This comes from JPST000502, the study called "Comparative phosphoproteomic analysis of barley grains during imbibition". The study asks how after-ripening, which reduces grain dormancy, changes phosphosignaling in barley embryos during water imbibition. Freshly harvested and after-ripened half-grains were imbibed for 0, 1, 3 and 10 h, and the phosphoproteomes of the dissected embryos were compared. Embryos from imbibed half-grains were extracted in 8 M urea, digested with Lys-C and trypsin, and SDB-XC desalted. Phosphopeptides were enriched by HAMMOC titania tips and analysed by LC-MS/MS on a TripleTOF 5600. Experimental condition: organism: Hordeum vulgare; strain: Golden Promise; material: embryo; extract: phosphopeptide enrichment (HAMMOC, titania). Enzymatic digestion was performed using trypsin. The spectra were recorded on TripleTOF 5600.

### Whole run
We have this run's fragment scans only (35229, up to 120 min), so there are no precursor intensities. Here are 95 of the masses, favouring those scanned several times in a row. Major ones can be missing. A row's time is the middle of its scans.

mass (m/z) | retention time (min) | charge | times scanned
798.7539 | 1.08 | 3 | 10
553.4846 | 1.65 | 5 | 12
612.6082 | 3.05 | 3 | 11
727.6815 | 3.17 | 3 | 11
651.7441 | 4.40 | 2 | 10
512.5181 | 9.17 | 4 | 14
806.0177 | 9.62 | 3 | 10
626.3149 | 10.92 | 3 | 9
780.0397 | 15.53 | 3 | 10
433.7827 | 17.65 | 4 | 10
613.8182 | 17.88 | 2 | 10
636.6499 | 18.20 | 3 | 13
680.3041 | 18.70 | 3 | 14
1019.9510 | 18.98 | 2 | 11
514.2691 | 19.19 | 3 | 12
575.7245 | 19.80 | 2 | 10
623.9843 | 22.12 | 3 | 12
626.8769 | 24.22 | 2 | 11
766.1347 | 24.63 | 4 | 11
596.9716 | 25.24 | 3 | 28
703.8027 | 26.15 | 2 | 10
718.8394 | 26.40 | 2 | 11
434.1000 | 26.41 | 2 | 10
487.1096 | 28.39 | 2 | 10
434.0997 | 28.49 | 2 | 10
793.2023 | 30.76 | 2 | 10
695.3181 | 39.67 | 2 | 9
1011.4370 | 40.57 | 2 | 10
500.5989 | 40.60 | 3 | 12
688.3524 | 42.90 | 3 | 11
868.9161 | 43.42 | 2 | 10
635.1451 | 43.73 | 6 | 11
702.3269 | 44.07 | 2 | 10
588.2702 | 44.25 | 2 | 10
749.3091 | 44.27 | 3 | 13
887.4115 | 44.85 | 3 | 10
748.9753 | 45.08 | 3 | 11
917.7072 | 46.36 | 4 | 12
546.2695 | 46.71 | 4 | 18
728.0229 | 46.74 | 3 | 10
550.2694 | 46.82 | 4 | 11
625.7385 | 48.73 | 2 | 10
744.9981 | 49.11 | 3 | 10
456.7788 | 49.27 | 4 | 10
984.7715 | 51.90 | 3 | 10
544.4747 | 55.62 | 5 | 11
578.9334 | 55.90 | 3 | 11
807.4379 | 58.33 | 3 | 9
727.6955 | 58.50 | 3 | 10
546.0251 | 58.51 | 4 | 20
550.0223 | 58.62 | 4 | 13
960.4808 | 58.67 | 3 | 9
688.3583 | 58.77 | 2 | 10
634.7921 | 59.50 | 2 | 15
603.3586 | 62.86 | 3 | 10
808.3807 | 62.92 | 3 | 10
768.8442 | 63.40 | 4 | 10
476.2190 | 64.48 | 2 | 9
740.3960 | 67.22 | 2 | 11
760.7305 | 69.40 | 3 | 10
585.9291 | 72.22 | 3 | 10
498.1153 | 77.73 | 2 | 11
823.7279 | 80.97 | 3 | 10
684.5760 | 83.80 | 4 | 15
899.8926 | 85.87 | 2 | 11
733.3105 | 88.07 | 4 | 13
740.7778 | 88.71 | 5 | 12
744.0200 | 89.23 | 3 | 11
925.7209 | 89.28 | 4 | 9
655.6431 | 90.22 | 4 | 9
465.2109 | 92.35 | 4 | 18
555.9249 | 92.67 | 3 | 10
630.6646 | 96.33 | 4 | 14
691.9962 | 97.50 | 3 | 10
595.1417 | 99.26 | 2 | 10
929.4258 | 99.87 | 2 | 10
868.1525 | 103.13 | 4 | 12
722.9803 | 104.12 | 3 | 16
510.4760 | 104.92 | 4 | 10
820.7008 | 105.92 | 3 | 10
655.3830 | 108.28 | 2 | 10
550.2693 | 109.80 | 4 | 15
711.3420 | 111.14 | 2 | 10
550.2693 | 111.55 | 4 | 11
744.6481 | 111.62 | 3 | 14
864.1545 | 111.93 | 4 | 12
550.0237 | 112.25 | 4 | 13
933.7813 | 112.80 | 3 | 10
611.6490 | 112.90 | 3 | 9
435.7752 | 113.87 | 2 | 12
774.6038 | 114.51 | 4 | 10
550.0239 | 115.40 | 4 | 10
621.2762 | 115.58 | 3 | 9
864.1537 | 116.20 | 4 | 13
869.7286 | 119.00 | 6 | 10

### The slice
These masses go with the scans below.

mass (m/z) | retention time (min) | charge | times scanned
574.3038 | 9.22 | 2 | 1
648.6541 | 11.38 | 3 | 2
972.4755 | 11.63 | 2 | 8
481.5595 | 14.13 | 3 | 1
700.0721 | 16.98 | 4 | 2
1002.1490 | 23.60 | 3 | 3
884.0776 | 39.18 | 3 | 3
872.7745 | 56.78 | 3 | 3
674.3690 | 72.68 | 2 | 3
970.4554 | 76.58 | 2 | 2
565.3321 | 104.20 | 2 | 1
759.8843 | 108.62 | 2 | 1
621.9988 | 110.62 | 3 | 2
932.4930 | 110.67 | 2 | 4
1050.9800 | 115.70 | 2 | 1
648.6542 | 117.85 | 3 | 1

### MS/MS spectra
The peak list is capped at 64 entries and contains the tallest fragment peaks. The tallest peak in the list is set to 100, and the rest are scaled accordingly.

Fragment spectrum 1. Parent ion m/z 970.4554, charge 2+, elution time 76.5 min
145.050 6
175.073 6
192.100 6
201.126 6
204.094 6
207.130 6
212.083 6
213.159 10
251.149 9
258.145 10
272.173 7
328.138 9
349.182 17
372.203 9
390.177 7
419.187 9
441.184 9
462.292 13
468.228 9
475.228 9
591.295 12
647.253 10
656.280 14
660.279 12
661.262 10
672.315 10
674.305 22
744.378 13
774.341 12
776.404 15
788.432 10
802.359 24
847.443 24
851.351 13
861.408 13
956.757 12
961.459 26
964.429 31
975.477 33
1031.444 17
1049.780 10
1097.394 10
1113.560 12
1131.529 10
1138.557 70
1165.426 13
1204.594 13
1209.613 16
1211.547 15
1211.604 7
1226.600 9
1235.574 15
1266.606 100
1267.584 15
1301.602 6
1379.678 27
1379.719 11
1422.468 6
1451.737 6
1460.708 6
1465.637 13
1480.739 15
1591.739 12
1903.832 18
Fragment annotation:
- y7+, 776.40
- y8+, 847.44
- y9+, 975.48
- y10+, 1138.56
- y11+, 1209.61
- y12+, 1266.61
- y13+, 1379.72
- y14+, 1480.74
- b7+, 674.31
- b9+, 802.36
- b13+, 1235.57
- b16+, 1591.74
- b7-H2O+, 656.28
- precursor-H2O++, 961.46
First choice: DAADSTLGAYQAAQDIAMK
Confidence: 99%

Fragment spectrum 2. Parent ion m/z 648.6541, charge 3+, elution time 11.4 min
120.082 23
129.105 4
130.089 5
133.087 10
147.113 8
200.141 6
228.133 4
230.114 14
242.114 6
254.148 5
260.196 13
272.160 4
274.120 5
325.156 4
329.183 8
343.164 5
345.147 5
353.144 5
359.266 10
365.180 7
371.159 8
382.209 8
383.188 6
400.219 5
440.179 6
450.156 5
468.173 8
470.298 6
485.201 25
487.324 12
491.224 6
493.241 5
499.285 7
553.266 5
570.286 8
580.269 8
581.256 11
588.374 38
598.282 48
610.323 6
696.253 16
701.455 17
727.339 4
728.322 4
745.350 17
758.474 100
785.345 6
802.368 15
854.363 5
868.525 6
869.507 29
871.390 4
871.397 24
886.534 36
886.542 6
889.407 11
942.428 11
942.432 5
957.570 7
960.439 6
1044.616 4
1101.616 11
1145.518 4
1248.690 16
Fragment annotation:
- y1+, 147.11
- y2+, 260.20
- y3+, 359.27
- y4+, 487.32
- y5+, 588.37
- y6+, 701.46
- y7+, 758.47
- y8+, 886.53
- y9+, 957.57
- y10+, 1044.62
- y11+, 1101.62
- y12+, 1248.69
- b6+, 696.25
- y4-NH3+, 470.30
- y8-H2O+, 868.53
- y8-NH3+, 869.51
- b3-H3PO4+, 242.11
- b4-H3PO4+, 371.16
- b5-H3PO4+, 485.20
- b6-H3PO4+, 598.28
- b7-H3PO4+, 745.35
- b8-H3PO4+, 802.37
- b9-H3PO4+, 889.41
- b10-H3PO4+, 960.44
- b12-H3PO4+, 1145.52
- internal NI-CO, 200.14
- internal NI, 228.13
- internal TQ, 230.11
- internal GLT-H2O, 254.15
- internal GLT, 272.16
- internal TQV, 329.18
- internal QGLT, 400.22
- immonium F, 120.08
First choice: S[+79.9663]ATENIFGSAQGLTQVLK
Confidence: 80%
Other contenders: SAT[+79.9663]ENIFGSAQGLTQVLK 20%
Same sequence; the site is what is uncertain.

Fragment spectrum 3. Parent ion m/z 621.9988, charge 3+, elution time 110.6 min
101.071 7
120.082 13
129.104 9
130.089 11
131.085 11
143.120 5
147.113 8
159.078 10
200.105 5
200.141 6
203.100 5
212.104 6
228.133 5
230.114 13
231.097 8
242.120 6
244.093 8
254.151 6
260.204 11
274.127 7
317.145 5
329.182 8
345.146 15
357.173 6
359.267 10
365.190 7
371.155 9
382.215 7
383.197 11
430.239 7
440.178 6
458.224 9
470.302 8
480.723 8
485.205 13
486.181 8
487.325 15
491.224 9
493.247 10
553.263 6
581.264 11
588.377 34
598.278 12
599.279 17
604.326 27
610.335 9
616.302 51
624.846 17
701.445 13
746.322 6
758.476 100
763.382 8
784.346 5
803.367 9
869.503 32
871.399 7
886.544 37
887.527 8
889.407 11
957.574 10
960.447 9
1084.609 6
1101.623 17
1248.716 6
Fragment annotation:
- y1+, 147.11
- y3+, 359.27
- y4+, 487.33
- y5+, 588.38
- y6+, 701.45
- y7+, 758.48
- y8+, 886.54
- y9+, 957.57
- y11+, 1101.62
- y12+, 1248.72
- y12++, 624.85
- b2+, 159.08
- b6+, 616.30
- y1-H2O+, 129.10
- y1-NH3+, 130.09
- y4-NH3+, 470.30
- y8-NH3+, 869.50
- y11-NH3+, 1084.61
- b4-H2O+, 371.16
- b5-H2O+, 485.21
- b5-NH3+, 486.18
- b6-H2O+, 598.28
- b7-NH3+, 746.32
- b8-NH3+, 803.37
- b9-H2O+, 889.41
- b10-H2O+, 960.45
- internal AQ, 200.11
- internal NI-CO, 200.14
- internal TQ-H2O, 212.10
- internal NI, 228.13
- internal TQ, 230.11
- internal TE, 231.10
- internal EN, 244.09
- internal TQV, 329.18
- internal TENI, 458.22
- immonium Q, 101.07
- immonium F, 120.08
First choice: SATENIFGSAQGLTQVLK
Confidence: 99%

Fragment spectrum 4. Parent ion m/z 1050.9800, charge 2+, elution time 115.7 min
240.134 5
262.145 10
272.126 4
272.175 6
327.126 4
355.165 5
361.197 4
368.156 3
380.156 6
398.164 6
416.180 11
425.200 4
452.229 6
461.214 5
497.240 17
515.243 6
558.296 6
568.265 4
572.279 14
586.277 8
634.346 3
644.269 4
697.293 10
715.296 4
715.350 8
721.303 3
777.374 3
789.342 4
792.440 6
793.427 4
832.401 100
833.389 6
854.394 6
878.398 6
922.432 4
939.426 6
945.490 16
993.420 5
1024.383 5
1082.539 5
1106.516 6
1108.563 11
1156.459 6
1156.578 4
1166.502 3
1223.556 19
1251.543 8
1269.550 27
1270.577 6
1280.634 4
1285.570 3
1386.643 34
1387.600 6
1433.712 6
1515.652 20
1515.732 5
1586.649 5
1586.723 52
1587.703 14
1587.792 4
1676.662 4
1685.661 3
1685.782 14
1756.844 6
Fragment annotation:
- y4+, 572.28
- y6+, 832.40
- y7+, 945.49
- y8+, 1108.56
- y9+, 1223.56
- y10+, 1386.64
- y11+, 1515.65
- y12+, 1586.72
- y13+, 1685.78
- y14+, 1756.84
- y15++, 922.43
- b5+, 416.18
- b6+, 515.24
- b7+, 586.28
- b9+, 878.40
- b10+, 993.42
- b11+, 1156.46
- b12+, 1269.55
- b4-H2O+, 327.13
- b5-H2O+, 398.16
- b6-H2O+, 497.24
- b7-H2O+, 568.27
- b12-H2O+, 1251.54
First choice: EAGSAVAEYDYLPYFYSR
Confidence: 99%

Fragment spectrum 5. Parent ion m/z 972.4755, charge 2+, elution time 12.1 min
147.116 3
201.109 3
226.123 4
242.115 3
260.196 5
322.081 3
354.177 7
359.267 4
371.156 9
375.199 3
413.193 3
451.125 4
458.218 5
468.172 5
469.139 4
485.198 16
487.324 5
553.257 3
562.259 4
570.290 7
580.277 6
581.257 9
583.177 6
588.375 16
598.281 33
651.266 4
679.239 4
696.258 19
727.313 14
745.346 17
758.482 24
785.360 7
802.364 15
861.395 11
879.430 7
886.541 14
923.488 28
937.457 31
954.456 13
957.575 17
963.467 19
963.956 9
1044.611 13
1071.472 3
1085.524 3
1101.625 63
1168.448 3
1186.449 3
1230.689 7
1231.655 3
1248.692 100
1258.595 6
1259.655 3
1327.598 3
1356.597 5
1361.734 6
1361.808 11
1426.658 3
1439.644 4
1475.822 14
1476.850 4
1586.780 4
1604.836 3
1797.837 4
Against scan 3, the neutral mass is about 79.96 Da heavier. The peaks in common include scan 3's y3+, y4+, y5+, y7+, y8+, y9+, y11+ and y12+. Shifted by that mass: that scan's b6+ to 696.26.
Fragment annotation:
- y1+, 147.12
- y2+, 260.20
- y3+, 359.27
- y4+, 487.32
- y5+, 588.38
- y7+, 758.48
- y8+, 886.54
- y9+, 957.58
- y10+, 1044.61
- y11+, 1101.63
- y12+, 1248.69
- y14+, 1475.82
- y15+, 1604.84
- b4+, 469.14
- b5+, 583.18
- b6+, 696.26
- b13+, 1356.60
- b17+, 1797.84
- y12-H2O+, 1230.69
- y12-NH3+, 1231.66
- b3-H3PO4+, 242.12
- b3-H2O+, 322.08
- b4-H3PO4+, 371.16
- b4-H2O+, 451.13
- b5-H3PO4+, 485.20
- b6-H3PO4+, 598.28
- b6-NH3+, 679.24
- b7-H3PO4+, 745.35
- b8-H3PO4+, 802.36
- b11-H2O+, 1168.45
- b13-H3PO4+, 1258.60
- b14-H2O+, 1439.64
- b16-H3PO4+, 1586.78
- precursor-H3PO4++, 923.49
- precursor-H2O++, 963.47
- precursor-NH3++, 963.96
First choice: S[+79.9663]ATENIFGSAQGLTQVLK
Confidence: 90%
Other contenders: SAT[+79.9663]ENIFGSAQGLTQVLK 5%
Same sequence; the site is what is uncertain.

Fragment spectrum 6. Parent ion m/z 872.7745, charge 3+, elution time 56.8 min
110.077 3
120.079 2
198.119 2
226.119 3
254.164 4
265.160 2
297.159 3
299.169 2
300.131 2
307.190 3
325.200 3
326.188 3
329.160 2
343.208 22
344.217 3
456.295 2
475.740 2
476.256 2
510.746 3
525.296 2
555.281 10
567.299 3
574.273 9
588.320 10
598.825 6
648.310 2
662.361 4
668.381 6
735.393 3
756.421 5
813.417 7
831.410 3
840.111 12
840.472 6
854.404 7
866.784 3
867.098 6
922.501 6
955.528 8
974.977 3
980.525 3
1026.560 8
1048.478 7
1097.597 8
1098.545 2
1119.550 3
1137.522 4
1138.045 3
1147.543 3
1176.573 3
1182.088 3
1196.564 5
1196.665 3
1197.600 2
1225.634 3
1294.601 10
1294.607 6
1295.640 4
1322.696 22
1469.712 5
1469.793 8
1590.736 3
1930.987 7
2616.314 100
Fragment annotation:
- y3+, 343.21
- y5+, 555.28
- y6+, 668.38
- y9+, 955.53
- y10+, 1026.56
- y11+, 1097.60
- y12+, 1225.63
- y13+, 1322.70
- y14+, 1469.79
- y14++, 735.39
- y19+, 1930.99
- y23++, 1182.09
- b2+, 254.16
- b3+, 325.20
- b8+, 854.40
- b10+, 1048.48
- b11+, 1147.54
- b11++, 574.27
- b12+, 1294.61
- b15+, 1590.74
- b16++, 831.41
- b19++, 974.98
- y3-NH3+, 326.19
- y22-NH3++, 1138.05
- b3-H2O+, 307.19
- b6-H3PO4+, 588.32
- b8-H3PO4+, 756.42
- b11-H3PO4++, 525.30
- b12-H3PO4++, 598.83
- a11+, 1119.55
- precursor-H3PO4+++, 840.11
- precursor-H2O+++, 866.78
- precursor-NH3+++, 867.10
- precursor+, 2616.31
- internal PQ, 226.12
- internal PQA, 297.16
- immonium F, 120.08
First choice: RPAPPS[+79.9663]PAGHVFPQAASTVLPDPAR
Confidence: 99%

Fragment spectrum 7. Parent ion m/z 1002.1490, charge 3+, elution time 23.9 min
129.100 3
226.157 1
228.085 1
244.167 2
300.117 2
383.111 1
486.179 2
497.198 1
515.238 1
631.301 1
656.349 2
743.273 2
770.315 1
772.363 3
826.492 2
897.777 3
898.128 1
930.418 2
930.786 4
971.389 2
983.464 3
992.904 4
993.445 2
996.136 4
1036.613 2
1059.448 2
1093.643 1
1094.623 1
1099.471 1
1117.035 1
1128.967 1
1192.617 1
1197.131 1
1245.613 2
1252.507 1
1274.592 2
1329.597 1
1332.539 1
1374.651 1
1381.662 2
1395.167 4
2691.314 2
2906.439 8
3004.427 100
Fragment annotation:
- y2+, 244.17
- y9+, 826.49
- y11+, 1036.61
- y12+, 1093.64
- y15+, 1374.65
- y27++, 1245.61
- y30++, 1395.17
- b5+, 515.24
- b13+, 1274.59
- b16++, 772.36
- y2-H2O+, 226.16
- y30-H3PO4+, 2691.31
- b10-NH3+, 971.39
- precursor-H2O+++, 996.14
- precursor+, 3004.43
First choice: SKPSDGETGESAKPTASGGS[+79.9663]GPLGLGGGLQPK
Confidence: 60%
Other contenders: SKPSDGEAGESTKPTAS[+79.9663]GGSGPLGLGGGLQPK 10%; SKPSDGEAGESTKPTASGGS[+79.9663]GPLGLGGGLQPK 10%; none of these 20%

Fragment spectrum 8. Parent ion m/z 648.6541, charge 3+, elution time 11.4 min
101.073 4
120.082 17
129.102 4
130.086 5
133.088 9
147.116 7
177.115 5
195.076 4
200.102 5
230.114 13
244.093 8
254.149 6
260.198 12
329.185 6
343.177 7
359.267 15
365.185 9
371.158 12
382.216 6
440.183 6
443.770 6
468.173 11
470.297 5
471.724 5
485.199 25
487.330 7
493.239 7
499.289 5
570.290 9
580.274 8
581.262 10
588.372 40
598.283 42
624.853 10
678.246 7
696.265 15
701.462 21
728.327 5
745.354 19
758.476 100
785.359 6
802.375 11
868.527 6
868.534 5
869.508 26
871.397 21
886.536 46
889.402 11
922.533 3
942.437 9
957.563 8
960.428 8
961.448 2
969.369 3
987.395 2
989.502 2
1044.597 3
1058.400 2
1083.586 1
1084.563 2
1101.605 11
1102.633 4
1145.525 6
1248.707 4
The same neutral mass as scan 5, at another charge. Recurring here: that scan's y4+, y5+, y7+, y8+, y9+, y10+, y11+ and y12+.
Fragment annotation:
- y1+, 147.12
- y2+, 260.20
- y3+, 359.27
- y4+, 487.33
- y5+, 588.37
- y6+, 701.46
- y7+, 758.48
- y8+, 886.54
- y8++, 443.77
- y9+, 957.56
- y10+, 1044.60
- y11+, 1101.61
- y12+, 1248.71
- y12++, 624.85
- b6+, 696.27
- b9+, 987.40
- b10+, 1058.40
- y1-H2O+, 129.10
- y1-NH3+, 130.09
- y4-NH3+, 470.30
- y8-H2O+, 868.53
- y8-NH3+, 869.51
- b4-H3PO4+, 371.16
- b5-H3PO4+, 485.20
- b6-H3PO4+, 598.28
- b6-H2O+, 678.25
- b7-H3PO4+, 745.35
- b8-H3PO4+, 802.38
- b9-H3PO4+, 889.40
- b9-H2O+, 969.37
- b10-H3PO4+, 960.43
- b12-H3PO4+, 1145.53
- internal AQ, 200.10
- internal TQ, 230.11
- internal EN, 244.09
- internal TQV, 329.19
- immonium Q, 101.07
- immonium F, 120.08
First choice: S[+79.9663]ATENIFGSAQGLTQVLK
Confidence: 65%
Other contenders: SAT[+79.9663]ENIFGSAQGLTQVLK 35%
Same sequence; the site is what is uncertain.

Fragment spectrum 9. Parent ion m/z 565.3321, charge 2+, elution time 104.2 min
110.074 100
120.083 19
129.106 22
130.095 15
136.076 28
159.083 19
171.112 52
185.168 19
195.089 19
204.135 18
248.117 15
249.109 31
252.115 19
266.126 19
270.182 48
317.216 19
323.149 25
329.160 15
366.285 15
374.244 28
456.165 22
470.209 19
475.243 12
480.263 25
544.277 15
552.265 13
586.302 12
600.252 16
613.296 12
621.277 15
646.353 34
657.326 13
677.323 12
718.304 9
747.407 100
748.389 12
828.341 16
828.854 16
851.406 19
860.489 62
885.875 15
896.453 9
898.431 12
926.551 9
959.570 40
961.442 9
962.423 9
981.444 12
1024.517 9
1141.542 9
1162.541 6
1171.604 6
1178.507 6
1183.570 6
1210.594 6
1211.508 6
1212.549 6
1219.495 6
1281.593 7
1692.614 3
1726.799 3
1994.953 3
Fragment annotation:
- y2+, 204.14
- y3+, 317.22
- y4+, 374.24
- y8+, 646.35
- y9+, 747.41
- y10+, 860.49
- y11+, 959.57
- b2+, 171.11
- b3+, 270.18
First choice: VAVITGGASGIGK
Confidence: 98%

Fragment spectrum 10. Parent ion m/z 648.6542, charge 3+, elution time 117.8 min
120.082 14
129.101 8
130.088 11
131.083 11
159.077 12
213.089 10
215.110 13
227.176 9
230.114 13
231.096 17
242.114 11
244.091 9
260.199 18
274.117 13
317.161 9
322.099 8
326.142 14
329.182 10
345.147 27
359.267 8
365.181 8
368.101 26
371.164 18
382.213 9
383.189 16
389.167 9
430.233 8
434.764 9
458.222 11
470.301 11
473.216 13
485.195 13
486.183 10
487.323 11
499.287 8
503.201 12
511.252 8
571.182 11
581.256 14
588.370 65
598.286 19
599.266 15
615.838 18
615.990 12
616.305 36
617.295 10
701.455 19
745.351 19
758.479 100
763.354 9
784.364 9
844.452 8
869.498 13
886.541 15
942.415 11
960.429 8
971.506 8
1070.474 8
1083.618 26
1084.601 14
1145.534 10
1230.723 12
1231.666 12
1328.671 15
The same neutral mass as scan 5, at another charge, but 106 min later. A modification may sit on another residue here, which would move the fragments between the two sites. The peaks in common include that scan's y2+, y3+, y4+, y5+, y7+ and y8+.
Fragment annotation:
- y2+, 260.20
- y3+, 359.27
- y4+, 487.32
- y5+, 588.37
- y6+, 701.46
- y7+, 758.48
- y8+, 886.54
- y12+, 1328.67
- b2+, 159.08
- b4+, 389.17
- b5+, 503.20
- b6+, 616.31
- b7+, 763.35
- y1-H2O+, 129.10
- y1-NH3+, 130.09
- y4-NH3+, 470.30
- y8-NH3+, 869.50
- y8-H2O++, 434.76
- y11-H3PO4+, 1083.62
- y12-H3PO4++, 615.84
- y16-H3PO4++, 844.45
- b3-H2O+, 242.11
- b5-H2O+, 485.20
- b5-NH3+, 486.18
- b6-H2O+, 598.29
- b6-NH3+, 599.27
- b7-H2O+, 745.35
- b10-H3PO4+, 960.43
- b12-H3PO4+, 1145.53
- a2+, 131.08
- precursor-H3PO4+++, 615.99
- internal TQ, 230.11
- internal EN, 244.09
- internal TQV, 329.18
- internal TENI, 458.22
- immonium F, 120.08
First choice: SATENIFGS[+79.9663]AQGLTQVLK
Confidence: 99%

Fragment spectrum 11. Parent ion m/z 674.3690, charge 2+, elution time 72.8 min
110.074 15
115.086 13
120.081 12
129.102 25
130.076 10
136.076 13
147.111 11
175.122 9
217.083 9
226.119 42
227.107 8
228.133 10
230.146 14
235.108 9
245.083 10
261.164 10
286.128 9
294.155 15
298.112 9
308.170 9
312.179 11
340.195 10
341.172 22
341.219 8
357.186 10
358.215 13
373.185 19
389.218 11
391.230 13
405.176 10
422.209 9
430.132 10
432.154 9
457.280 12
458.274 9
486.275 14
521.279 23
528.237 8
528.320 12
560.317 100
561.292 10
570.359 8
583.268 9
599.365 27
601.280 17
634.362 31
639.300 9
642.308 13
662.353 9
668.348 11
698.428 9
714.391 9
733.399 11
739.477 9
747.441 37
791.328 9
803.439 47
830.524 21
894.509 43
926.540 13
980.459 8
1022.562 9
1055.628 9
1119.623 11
Fragment annotation:
- y1+, 147.11
- y3+, 422.21
- y4+, 521.28
- y5+, 634.36
- y6+, 747.44
- y7+, 894.51
- y8+, 1022.56
- y9+, 1119.62
- y9++, 560.32
- b6+, 714.39
- b8+, 926.54
- y1-H2O+, 129.10
- y3-NH3+, 405.18
- y4-CH4SO+, 457.28
- y9-CH4SO+, 1055.63
- y9-CH4SO++, 528.32
- internal LVQ, 341.22
- internal PQF, 373.19
- internal QFL, 389.22
- internal PQFL, 486.28
- internal PQFLLV, 698.43
- immonium F, 120.08
First choice: LDPQFLLVQM[+15.9949]K
Confidence: 99%

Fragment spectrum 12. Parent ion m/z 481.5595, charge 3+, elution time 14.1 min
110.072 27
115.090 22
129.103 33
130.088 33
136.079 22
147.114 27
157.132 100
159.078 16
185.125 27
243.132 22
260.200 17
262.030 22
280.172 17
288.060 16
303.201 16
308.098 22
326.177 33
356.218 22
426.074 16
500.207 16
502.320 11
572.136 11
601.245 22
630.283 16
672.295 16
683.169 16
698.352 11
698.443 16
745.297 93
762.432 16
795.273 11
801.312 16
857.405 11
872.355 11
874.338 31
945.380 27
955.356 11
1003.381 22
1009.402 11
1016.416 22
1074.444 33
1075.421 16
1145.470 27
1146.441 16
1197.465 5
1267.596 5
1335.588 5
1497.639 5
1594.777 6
Fragment annotation:
- y1+, 147.11
- y3+, 303.20
- y5+, 874.34
- y6+, 1003.38
- y7+, 1074.44
- y8+, 1145.47
- b2+, 185.13
- y1-H2O+, 129.10
- y1-NH3+, 130.09
- a2+, 157.13
First choice: ALIAAEYC[+305.0682]GVK
Confidence: 90%

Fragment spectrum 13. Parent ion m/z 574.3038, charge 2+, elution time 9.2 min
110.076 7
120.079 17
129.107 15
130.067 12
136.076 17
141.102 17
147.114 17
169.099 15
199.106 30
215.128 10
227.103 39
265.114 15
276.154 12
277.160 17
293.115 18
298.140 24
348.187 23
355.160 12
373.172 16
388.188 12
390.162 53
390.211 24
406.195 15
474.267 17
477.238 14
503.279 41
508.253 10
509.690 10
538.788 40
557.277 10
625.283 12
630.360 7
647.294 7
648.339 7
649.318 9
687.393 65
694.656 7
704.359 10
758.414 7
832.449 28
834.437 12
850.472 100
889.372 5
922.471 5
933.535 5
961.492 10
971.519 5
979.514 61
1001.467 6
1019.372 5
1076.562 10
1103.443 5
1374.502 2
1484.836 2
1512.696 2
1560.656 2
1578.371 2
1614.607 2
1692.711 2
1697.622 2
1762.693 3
Fragment annotation:
- y1+, 147.11
- y2+, 276.15
- y4+, 503.28
- y6+, 687.39
- y7+, 850.47
- y8+, 979.51
- y9+, 1076.56
- y9++, 538.79
- b2+, 169.10
- b3+, 298.14
- b7+, 758.41
- y3-NH3+, 373.17
- y7-H2O+, 832.45
- y8-H2O+, 961.49
- a2+, 141.10
- internal PE, 227.10
- internal EY, 293.12
- internal EYLA, 477.24
- immonium Y, 136.08
First choice: APEYLALNEK
Confidence: 99%

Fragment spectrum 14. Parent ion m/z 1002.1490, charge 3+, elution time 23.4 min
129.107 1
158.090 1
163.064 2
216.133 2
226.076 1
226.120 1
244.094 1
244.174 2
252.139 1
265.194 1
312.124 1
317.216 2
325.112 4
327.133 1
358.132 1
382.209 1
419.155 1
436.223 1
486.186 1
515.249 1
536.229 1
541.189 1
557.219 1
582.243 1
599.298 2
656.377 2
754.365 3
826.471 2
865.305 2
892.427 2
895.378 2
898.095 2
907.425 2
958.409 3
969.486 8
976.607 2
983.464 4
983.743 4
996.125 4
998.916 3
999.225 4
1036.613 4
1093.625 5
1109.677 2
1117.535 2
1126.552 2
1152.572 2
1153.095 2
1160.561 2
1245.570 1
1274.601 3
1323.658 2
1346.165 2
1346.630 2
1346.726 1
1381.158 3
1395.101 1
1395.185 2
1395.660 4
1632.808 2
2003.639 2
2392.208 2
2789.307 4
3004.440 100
Fragment annotation:
- y7+, 656.38
- y9+, 826.47
- y11+, 1036.61
- y12+, 1093.63
- y25++, 1152.57
- y29++, 1346.63
- y29+++, 898.10
- y30+, 2789.31
- b2+, 216.13
- b5+, 515.25
- b10+, 958.41
- b13+, 1274.60
- b30++, 1381.16
- y27-H3PO4+, 2392.21
- y30-H3PO4++, 1346.17
- b4-H2O+, 382.21
- b20-H3PO4++, 907.43
- precursor-H3PO4+++, 969.49
- precursor-H2O+++, 996.13
- precursor+, 3004.44
- internal PSDGE, 486.19
- internal PSDGEA, 557.22
First choice: SKPSDGEAGESTKPTASGGS[+79.9663]GPLGLGGGLQPK
Confidence: 30%
Other contenders: SKPSDGETGESAKPT[+79.9663]ASGGSGPLGLGGGLQPK 25%; SKPSDGEAGESTKPTAS[+79.9663]GGSGPLGLGGGLQPK 20%; SKPSDGEAGESTKPT[+79.9663]ASGGSGPLGLGGGLQPK 5%; none of these 20%

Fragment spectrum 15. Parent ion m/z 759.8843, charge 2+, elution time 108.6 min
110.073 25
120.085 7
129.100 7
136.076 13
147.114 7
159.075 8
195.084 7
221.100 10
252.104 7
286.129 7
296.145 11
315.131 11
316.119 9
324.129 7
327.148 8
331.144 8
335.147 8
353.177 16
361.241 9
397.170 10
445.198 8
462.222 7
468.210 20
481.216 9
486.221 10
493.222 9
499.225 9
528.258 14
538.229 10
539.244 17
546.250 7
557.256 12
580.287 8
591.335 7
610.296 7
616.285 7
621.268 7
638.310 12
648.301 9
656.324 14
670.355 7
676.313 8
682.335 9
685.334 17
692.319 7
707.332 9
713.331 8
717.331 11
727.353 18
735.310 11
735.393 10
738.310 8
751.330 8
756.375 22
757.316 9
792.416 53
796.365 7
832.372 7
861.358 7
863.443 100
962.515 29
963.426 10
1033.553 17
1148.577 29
Fragment annotation:
- y1+, 147.11
- y3+, 361.24
- y5+, 591.34
- y7+, 735.39
- y8+, 792.42
- y9+, 863.44
- y10+, 962.52
- y11+, 1033.55
- y12+, 1148.58
- b4+, 486.22
- b5+, 557.26
- b6+, 656.32
- b7+, 727.35
- b3-H2O+, 353.18
- b4-H2O+, 468.21
- b5-H2O+, 539.24
- b6-H2O+, 638.31
- internal QDA, 315.13
First choice: ELQDAVAGGSTETIK
Confidence: 99%

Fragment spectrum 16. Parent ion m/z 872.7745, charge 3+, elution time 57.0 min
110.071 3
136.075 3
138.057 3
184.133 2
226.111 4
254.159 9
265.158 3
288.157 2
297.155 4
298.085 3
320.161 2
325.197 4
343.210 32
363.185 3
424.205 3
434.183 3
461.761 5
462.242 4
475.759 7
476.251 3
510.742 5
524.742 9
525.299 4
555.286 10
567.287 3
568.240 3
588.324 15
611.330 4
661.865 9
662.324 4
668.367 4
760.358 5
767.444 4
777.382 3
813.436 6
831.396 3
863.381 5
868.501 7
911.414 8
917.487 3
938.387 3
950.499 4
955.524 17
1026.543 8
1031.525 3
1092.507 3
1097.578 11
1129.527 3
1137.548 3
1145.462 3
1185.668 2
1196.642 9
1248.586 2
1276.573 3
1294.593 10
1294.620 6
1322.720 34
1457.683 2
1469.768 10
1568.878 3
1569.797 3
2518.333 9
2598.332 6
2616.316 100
The same precursor as scan 6 and at about the same time. Recurring here: scan 6's y3+, y5+, y6+, y9+, y10+, y11+, y13+ and y14+.
Fragment annotation:
- y3+, 343.21
- y5+, 555.29
- y6+, 668.37
- y7+, 767.44
- y8+, 868.50
- y9+, 955.52
- y10+, 1026.54
- y11+, 1097.58
- y13+, 1322.72
- y13++, 661.87
- y14+, 1469.77
- y18++, 917.49
- b2+, 254.16
- b3+, 325.20
- b9+, 911.41
- b10++, 524.74
- b12+, 1294.62
- b14++, 760.36
- b16++, 831.40
- b20++, 1031.53
- b22++, 1137.55
- b6-H3PO4+, 588.32
- b9-H3PO4+, 813.44
- b10-H3PO4+, 950.50
- b10-H3PO4++, 475.76
- b11-H2O+, 1129.53
- b12-H3PO4+, 1196.64
- b12-H2O+, 1276.57
- precursor+, 2616.32
- internal STV, 288.16
- internal PQA, 297.16
- internal PAGHV, 462.24
- immonium H, 110.07
First choice: RPAPPS[+79.9663]PAGHVFPQAASTVLPDPAR
Confidence: 99%

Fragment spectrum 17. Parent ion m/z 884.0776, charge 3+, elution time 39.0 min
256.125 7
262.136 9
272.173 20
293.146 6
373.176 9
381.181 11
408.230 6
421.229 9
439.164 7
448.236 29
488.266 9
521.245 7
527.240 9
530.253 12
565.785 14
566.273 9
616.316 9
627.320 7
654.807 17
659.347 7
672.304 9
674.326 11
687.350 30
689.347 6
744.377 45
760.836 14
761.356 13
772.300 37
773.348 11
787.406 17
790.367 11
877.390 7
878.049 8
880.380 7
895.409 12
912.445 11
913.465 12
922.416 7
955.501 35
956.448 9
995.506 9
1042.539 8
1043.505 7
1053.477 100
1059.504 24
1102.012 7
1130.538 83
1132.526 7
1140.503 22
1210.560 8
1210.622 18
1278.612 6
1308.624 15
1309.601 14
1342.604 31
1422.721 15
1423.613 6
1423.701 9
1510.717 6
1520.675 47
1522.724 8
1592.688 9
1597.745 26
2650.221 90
Fragment annotation:
- y2+, 272.17
- y3+, 439.16
- y6+, 772.30
- y9+, 1053.48
- y9++, 527.24
- y10+, 1140.50
- y12+, 1308.62
- y12++, 654.81
- y13+, 1423.61
- y14+, 1520.68
- y14++, 760.84
- y22++, 1102.01
- b5+, 448.24
- b7+, 616.32
- b8+, 687.35
- b9+, 744.38
- b12+, 1059.50
- b12++, 530.25
- b13+, 1130.54
- b13++, 565.79
- b15+, 1342.60
- b17+, 1510.72
- b18+, 1597.75
- y4-H3PO4+, 488.27
- y6-H3PO4+, 674.33
- y7-H3PO4+, 787.41
- y9-H3PO4+, 955.50
- y10-H3PO4+, 1042.54
- y12-H3PO4+, 1210.62
- y14-H3PO4+, 1422.72
- b12-CH4SO+, 995.51
- b12-H2O++, 521.25
- b15-CH4SO+, 1278.61
- b18-H2O++, 790.37
- precursor+, 2650.22
First choice: HAAPAPAAGPAM[+15.9949]APDPASPAIGEFS[+79.9663]PR
Confidence: 99%

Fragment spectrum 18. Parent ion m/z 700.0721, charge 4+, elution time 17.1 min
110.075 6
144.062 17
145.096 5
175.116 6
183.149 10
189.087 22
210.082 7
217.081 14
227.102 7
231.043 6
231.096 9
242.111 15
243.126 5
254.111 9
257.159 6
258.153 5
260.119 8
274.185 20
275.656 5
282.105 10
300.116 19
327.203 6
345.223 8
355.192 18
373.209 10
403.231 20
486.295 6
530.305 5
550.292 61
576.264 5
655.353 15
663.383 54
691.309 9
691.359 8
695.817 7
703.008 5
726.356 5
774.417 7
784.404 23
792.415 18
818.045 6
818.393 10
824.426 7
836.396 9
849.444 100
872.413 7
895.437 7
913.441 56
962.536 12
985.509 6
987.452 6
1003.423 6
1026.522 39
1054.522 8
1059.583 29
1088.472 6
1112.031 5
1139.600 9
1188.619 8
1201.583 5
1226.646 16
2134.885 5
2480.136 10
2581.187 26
Fragment annotation:
- y1+, 175.12
- y2+, 274.19
- y3+, 403.23
- y4+, 550.29
- y4++, 275.66
- y5+, 663.38
- y6+, 792.42
- y7+, 849.44
- y8+, 962.54
- y9+, 1059.58
- y9++, 530.31
- y10+, 1188.62
- y15+++, 703.01
- y18+, 2480.14
- y19+, 2581.19
- b2+, 217.08
- b9+, 1088.47
- b10+, 1201.58
- b15++, 1003.42
- b16+, 2134.89
- y2-NH3+, 257.16
- y6-H2O+, 774.42
- b3-H2O+, 300.12
- a2+, 189.09
- precursor-NH3++++, 695.82
- internal EP, 227.10
- internal TE, 231.10
First choice: DTTEEDLRQLC[+305.0682]EPLGEIFEVR
Confidence: 85%
Other contenders: none of these 15%

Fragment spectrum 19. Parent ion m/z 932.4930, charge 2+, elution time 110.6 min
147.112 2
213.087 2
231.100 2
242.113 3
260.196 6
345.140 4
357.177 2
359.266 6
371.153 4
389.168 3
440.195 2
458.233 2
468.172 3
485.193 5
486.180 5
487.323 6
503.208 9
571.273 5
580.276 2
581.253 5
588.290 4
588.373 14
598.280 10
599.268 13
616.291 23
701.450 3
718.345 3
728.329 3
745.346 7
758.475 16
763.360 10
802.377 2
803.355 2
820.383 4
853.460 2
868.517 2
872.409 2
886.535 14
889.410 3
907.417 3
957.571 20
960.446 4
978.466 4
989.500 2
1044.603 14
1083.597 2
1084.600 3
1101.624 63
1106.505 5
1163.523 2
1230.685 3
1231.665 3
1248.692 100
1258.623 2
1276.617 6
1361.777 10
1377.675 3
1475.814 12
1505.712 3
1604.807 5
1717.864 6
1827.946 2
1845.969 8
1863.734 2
The same neutral mass as scan 3, at another charge and at about the same time. Shared peaks include scan 3's y4+, y5+, y6+, y7+, y8+, y9+, y11+ and y12+.
Fragment annotation:
- y1+, 147.11
- y2+, 260.20
- y3+, 359.27
- y4+, 487.32
- y5+, 588.37
- y6+, 701.45
- y7+, 758.48
- y8+, 886.54
- y9+, 957.57
- y10+, 1044.60
- y11+, 1101.62
- y12+, 1248.69
- y13+, 1361.78
- y14+, 1475.81
- y16++, 853.46
- b4+, 389.17
- b5+, 503.21
- b6+, 616.29
- b7+, 763.36
- b8+, 820.38
- b9+, 907.42
- b11+, 1106.51
- b12+, 1163.52
- b13+, 1276.62
- b14+, 1377.68
- b15+, 1505.71
- b16+, 1604.81
- b17+, 1717.86
- y8-H2O+, 868.52
- y11-NH3+, 1084.60
- y12-H2O+, 1230.69
- y12-NH3+, 1231.67
- b3-H2O+, 242.11
- b4-H2O+, 371.15
- b5-H2O+, 485.19
- b5-NH3+, 486.18
- b6-H2O+, 598.28
- b6-NH3+, 599.27
- b7-H2O+, 745.35
- b8-H2O+, 802.38
- b8-NH3+, 803.36
- b9-H2O+, 889.41
- b10-H2O+, 960.45
- internal TEN, 345.14
- internal ENI, 357.18
First choice: SATENIFGSAQGLTQVLK
Confidence: 99%

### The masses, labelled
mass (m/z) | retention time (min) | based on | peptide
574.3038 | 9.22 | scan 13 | APEYLALNEK
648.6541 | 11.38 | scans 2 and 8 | S[+79.9663]ATENIFGSAQGLTQVLK (site uncertain)
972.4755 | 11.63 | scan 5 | S[+79.9663]ATENIFGSAQGLTQVLK (site uncertain)
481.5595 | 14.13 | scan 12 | ALIAAEYC[+305.0682]GVK
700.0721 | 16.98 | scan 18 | DTTEEDLRQLC[+305.0682]EPLGEIFEVR
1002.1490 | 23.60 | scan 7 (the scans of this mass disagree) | SKPSDGETGESAKPTASGGS[+79.9663]GPLGLGGGLQPK (uncertain)
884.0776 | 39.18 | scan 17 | HAAPAPAAGPAM[+15.9949]APDPASPAIGEFS[+79.9663]PR
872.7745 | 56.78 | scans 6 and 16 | RPAPPS[+79.9663]PAGHVFPQAASTVLPDPAR
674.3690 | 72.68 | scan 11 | LDPQFLLVQM[+15.9949]K
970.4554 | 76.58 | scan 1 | DAADSTLGAYQAAQDIAMK
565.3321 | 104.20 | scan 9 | VAVITGGASGIGK
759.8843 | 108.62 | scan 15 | ELQDAVAGGSTETIK
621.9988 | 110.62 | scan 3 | SATENIFGSAQGLTQVLK
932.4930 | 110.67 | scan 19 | SATENIFGSAQGLTQVLK
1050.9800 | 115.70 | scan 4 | EAGSAVAEYDYLPYFYSR
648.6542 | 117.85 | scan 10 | SATENIFGS[+79.9663]AQGLTQVLK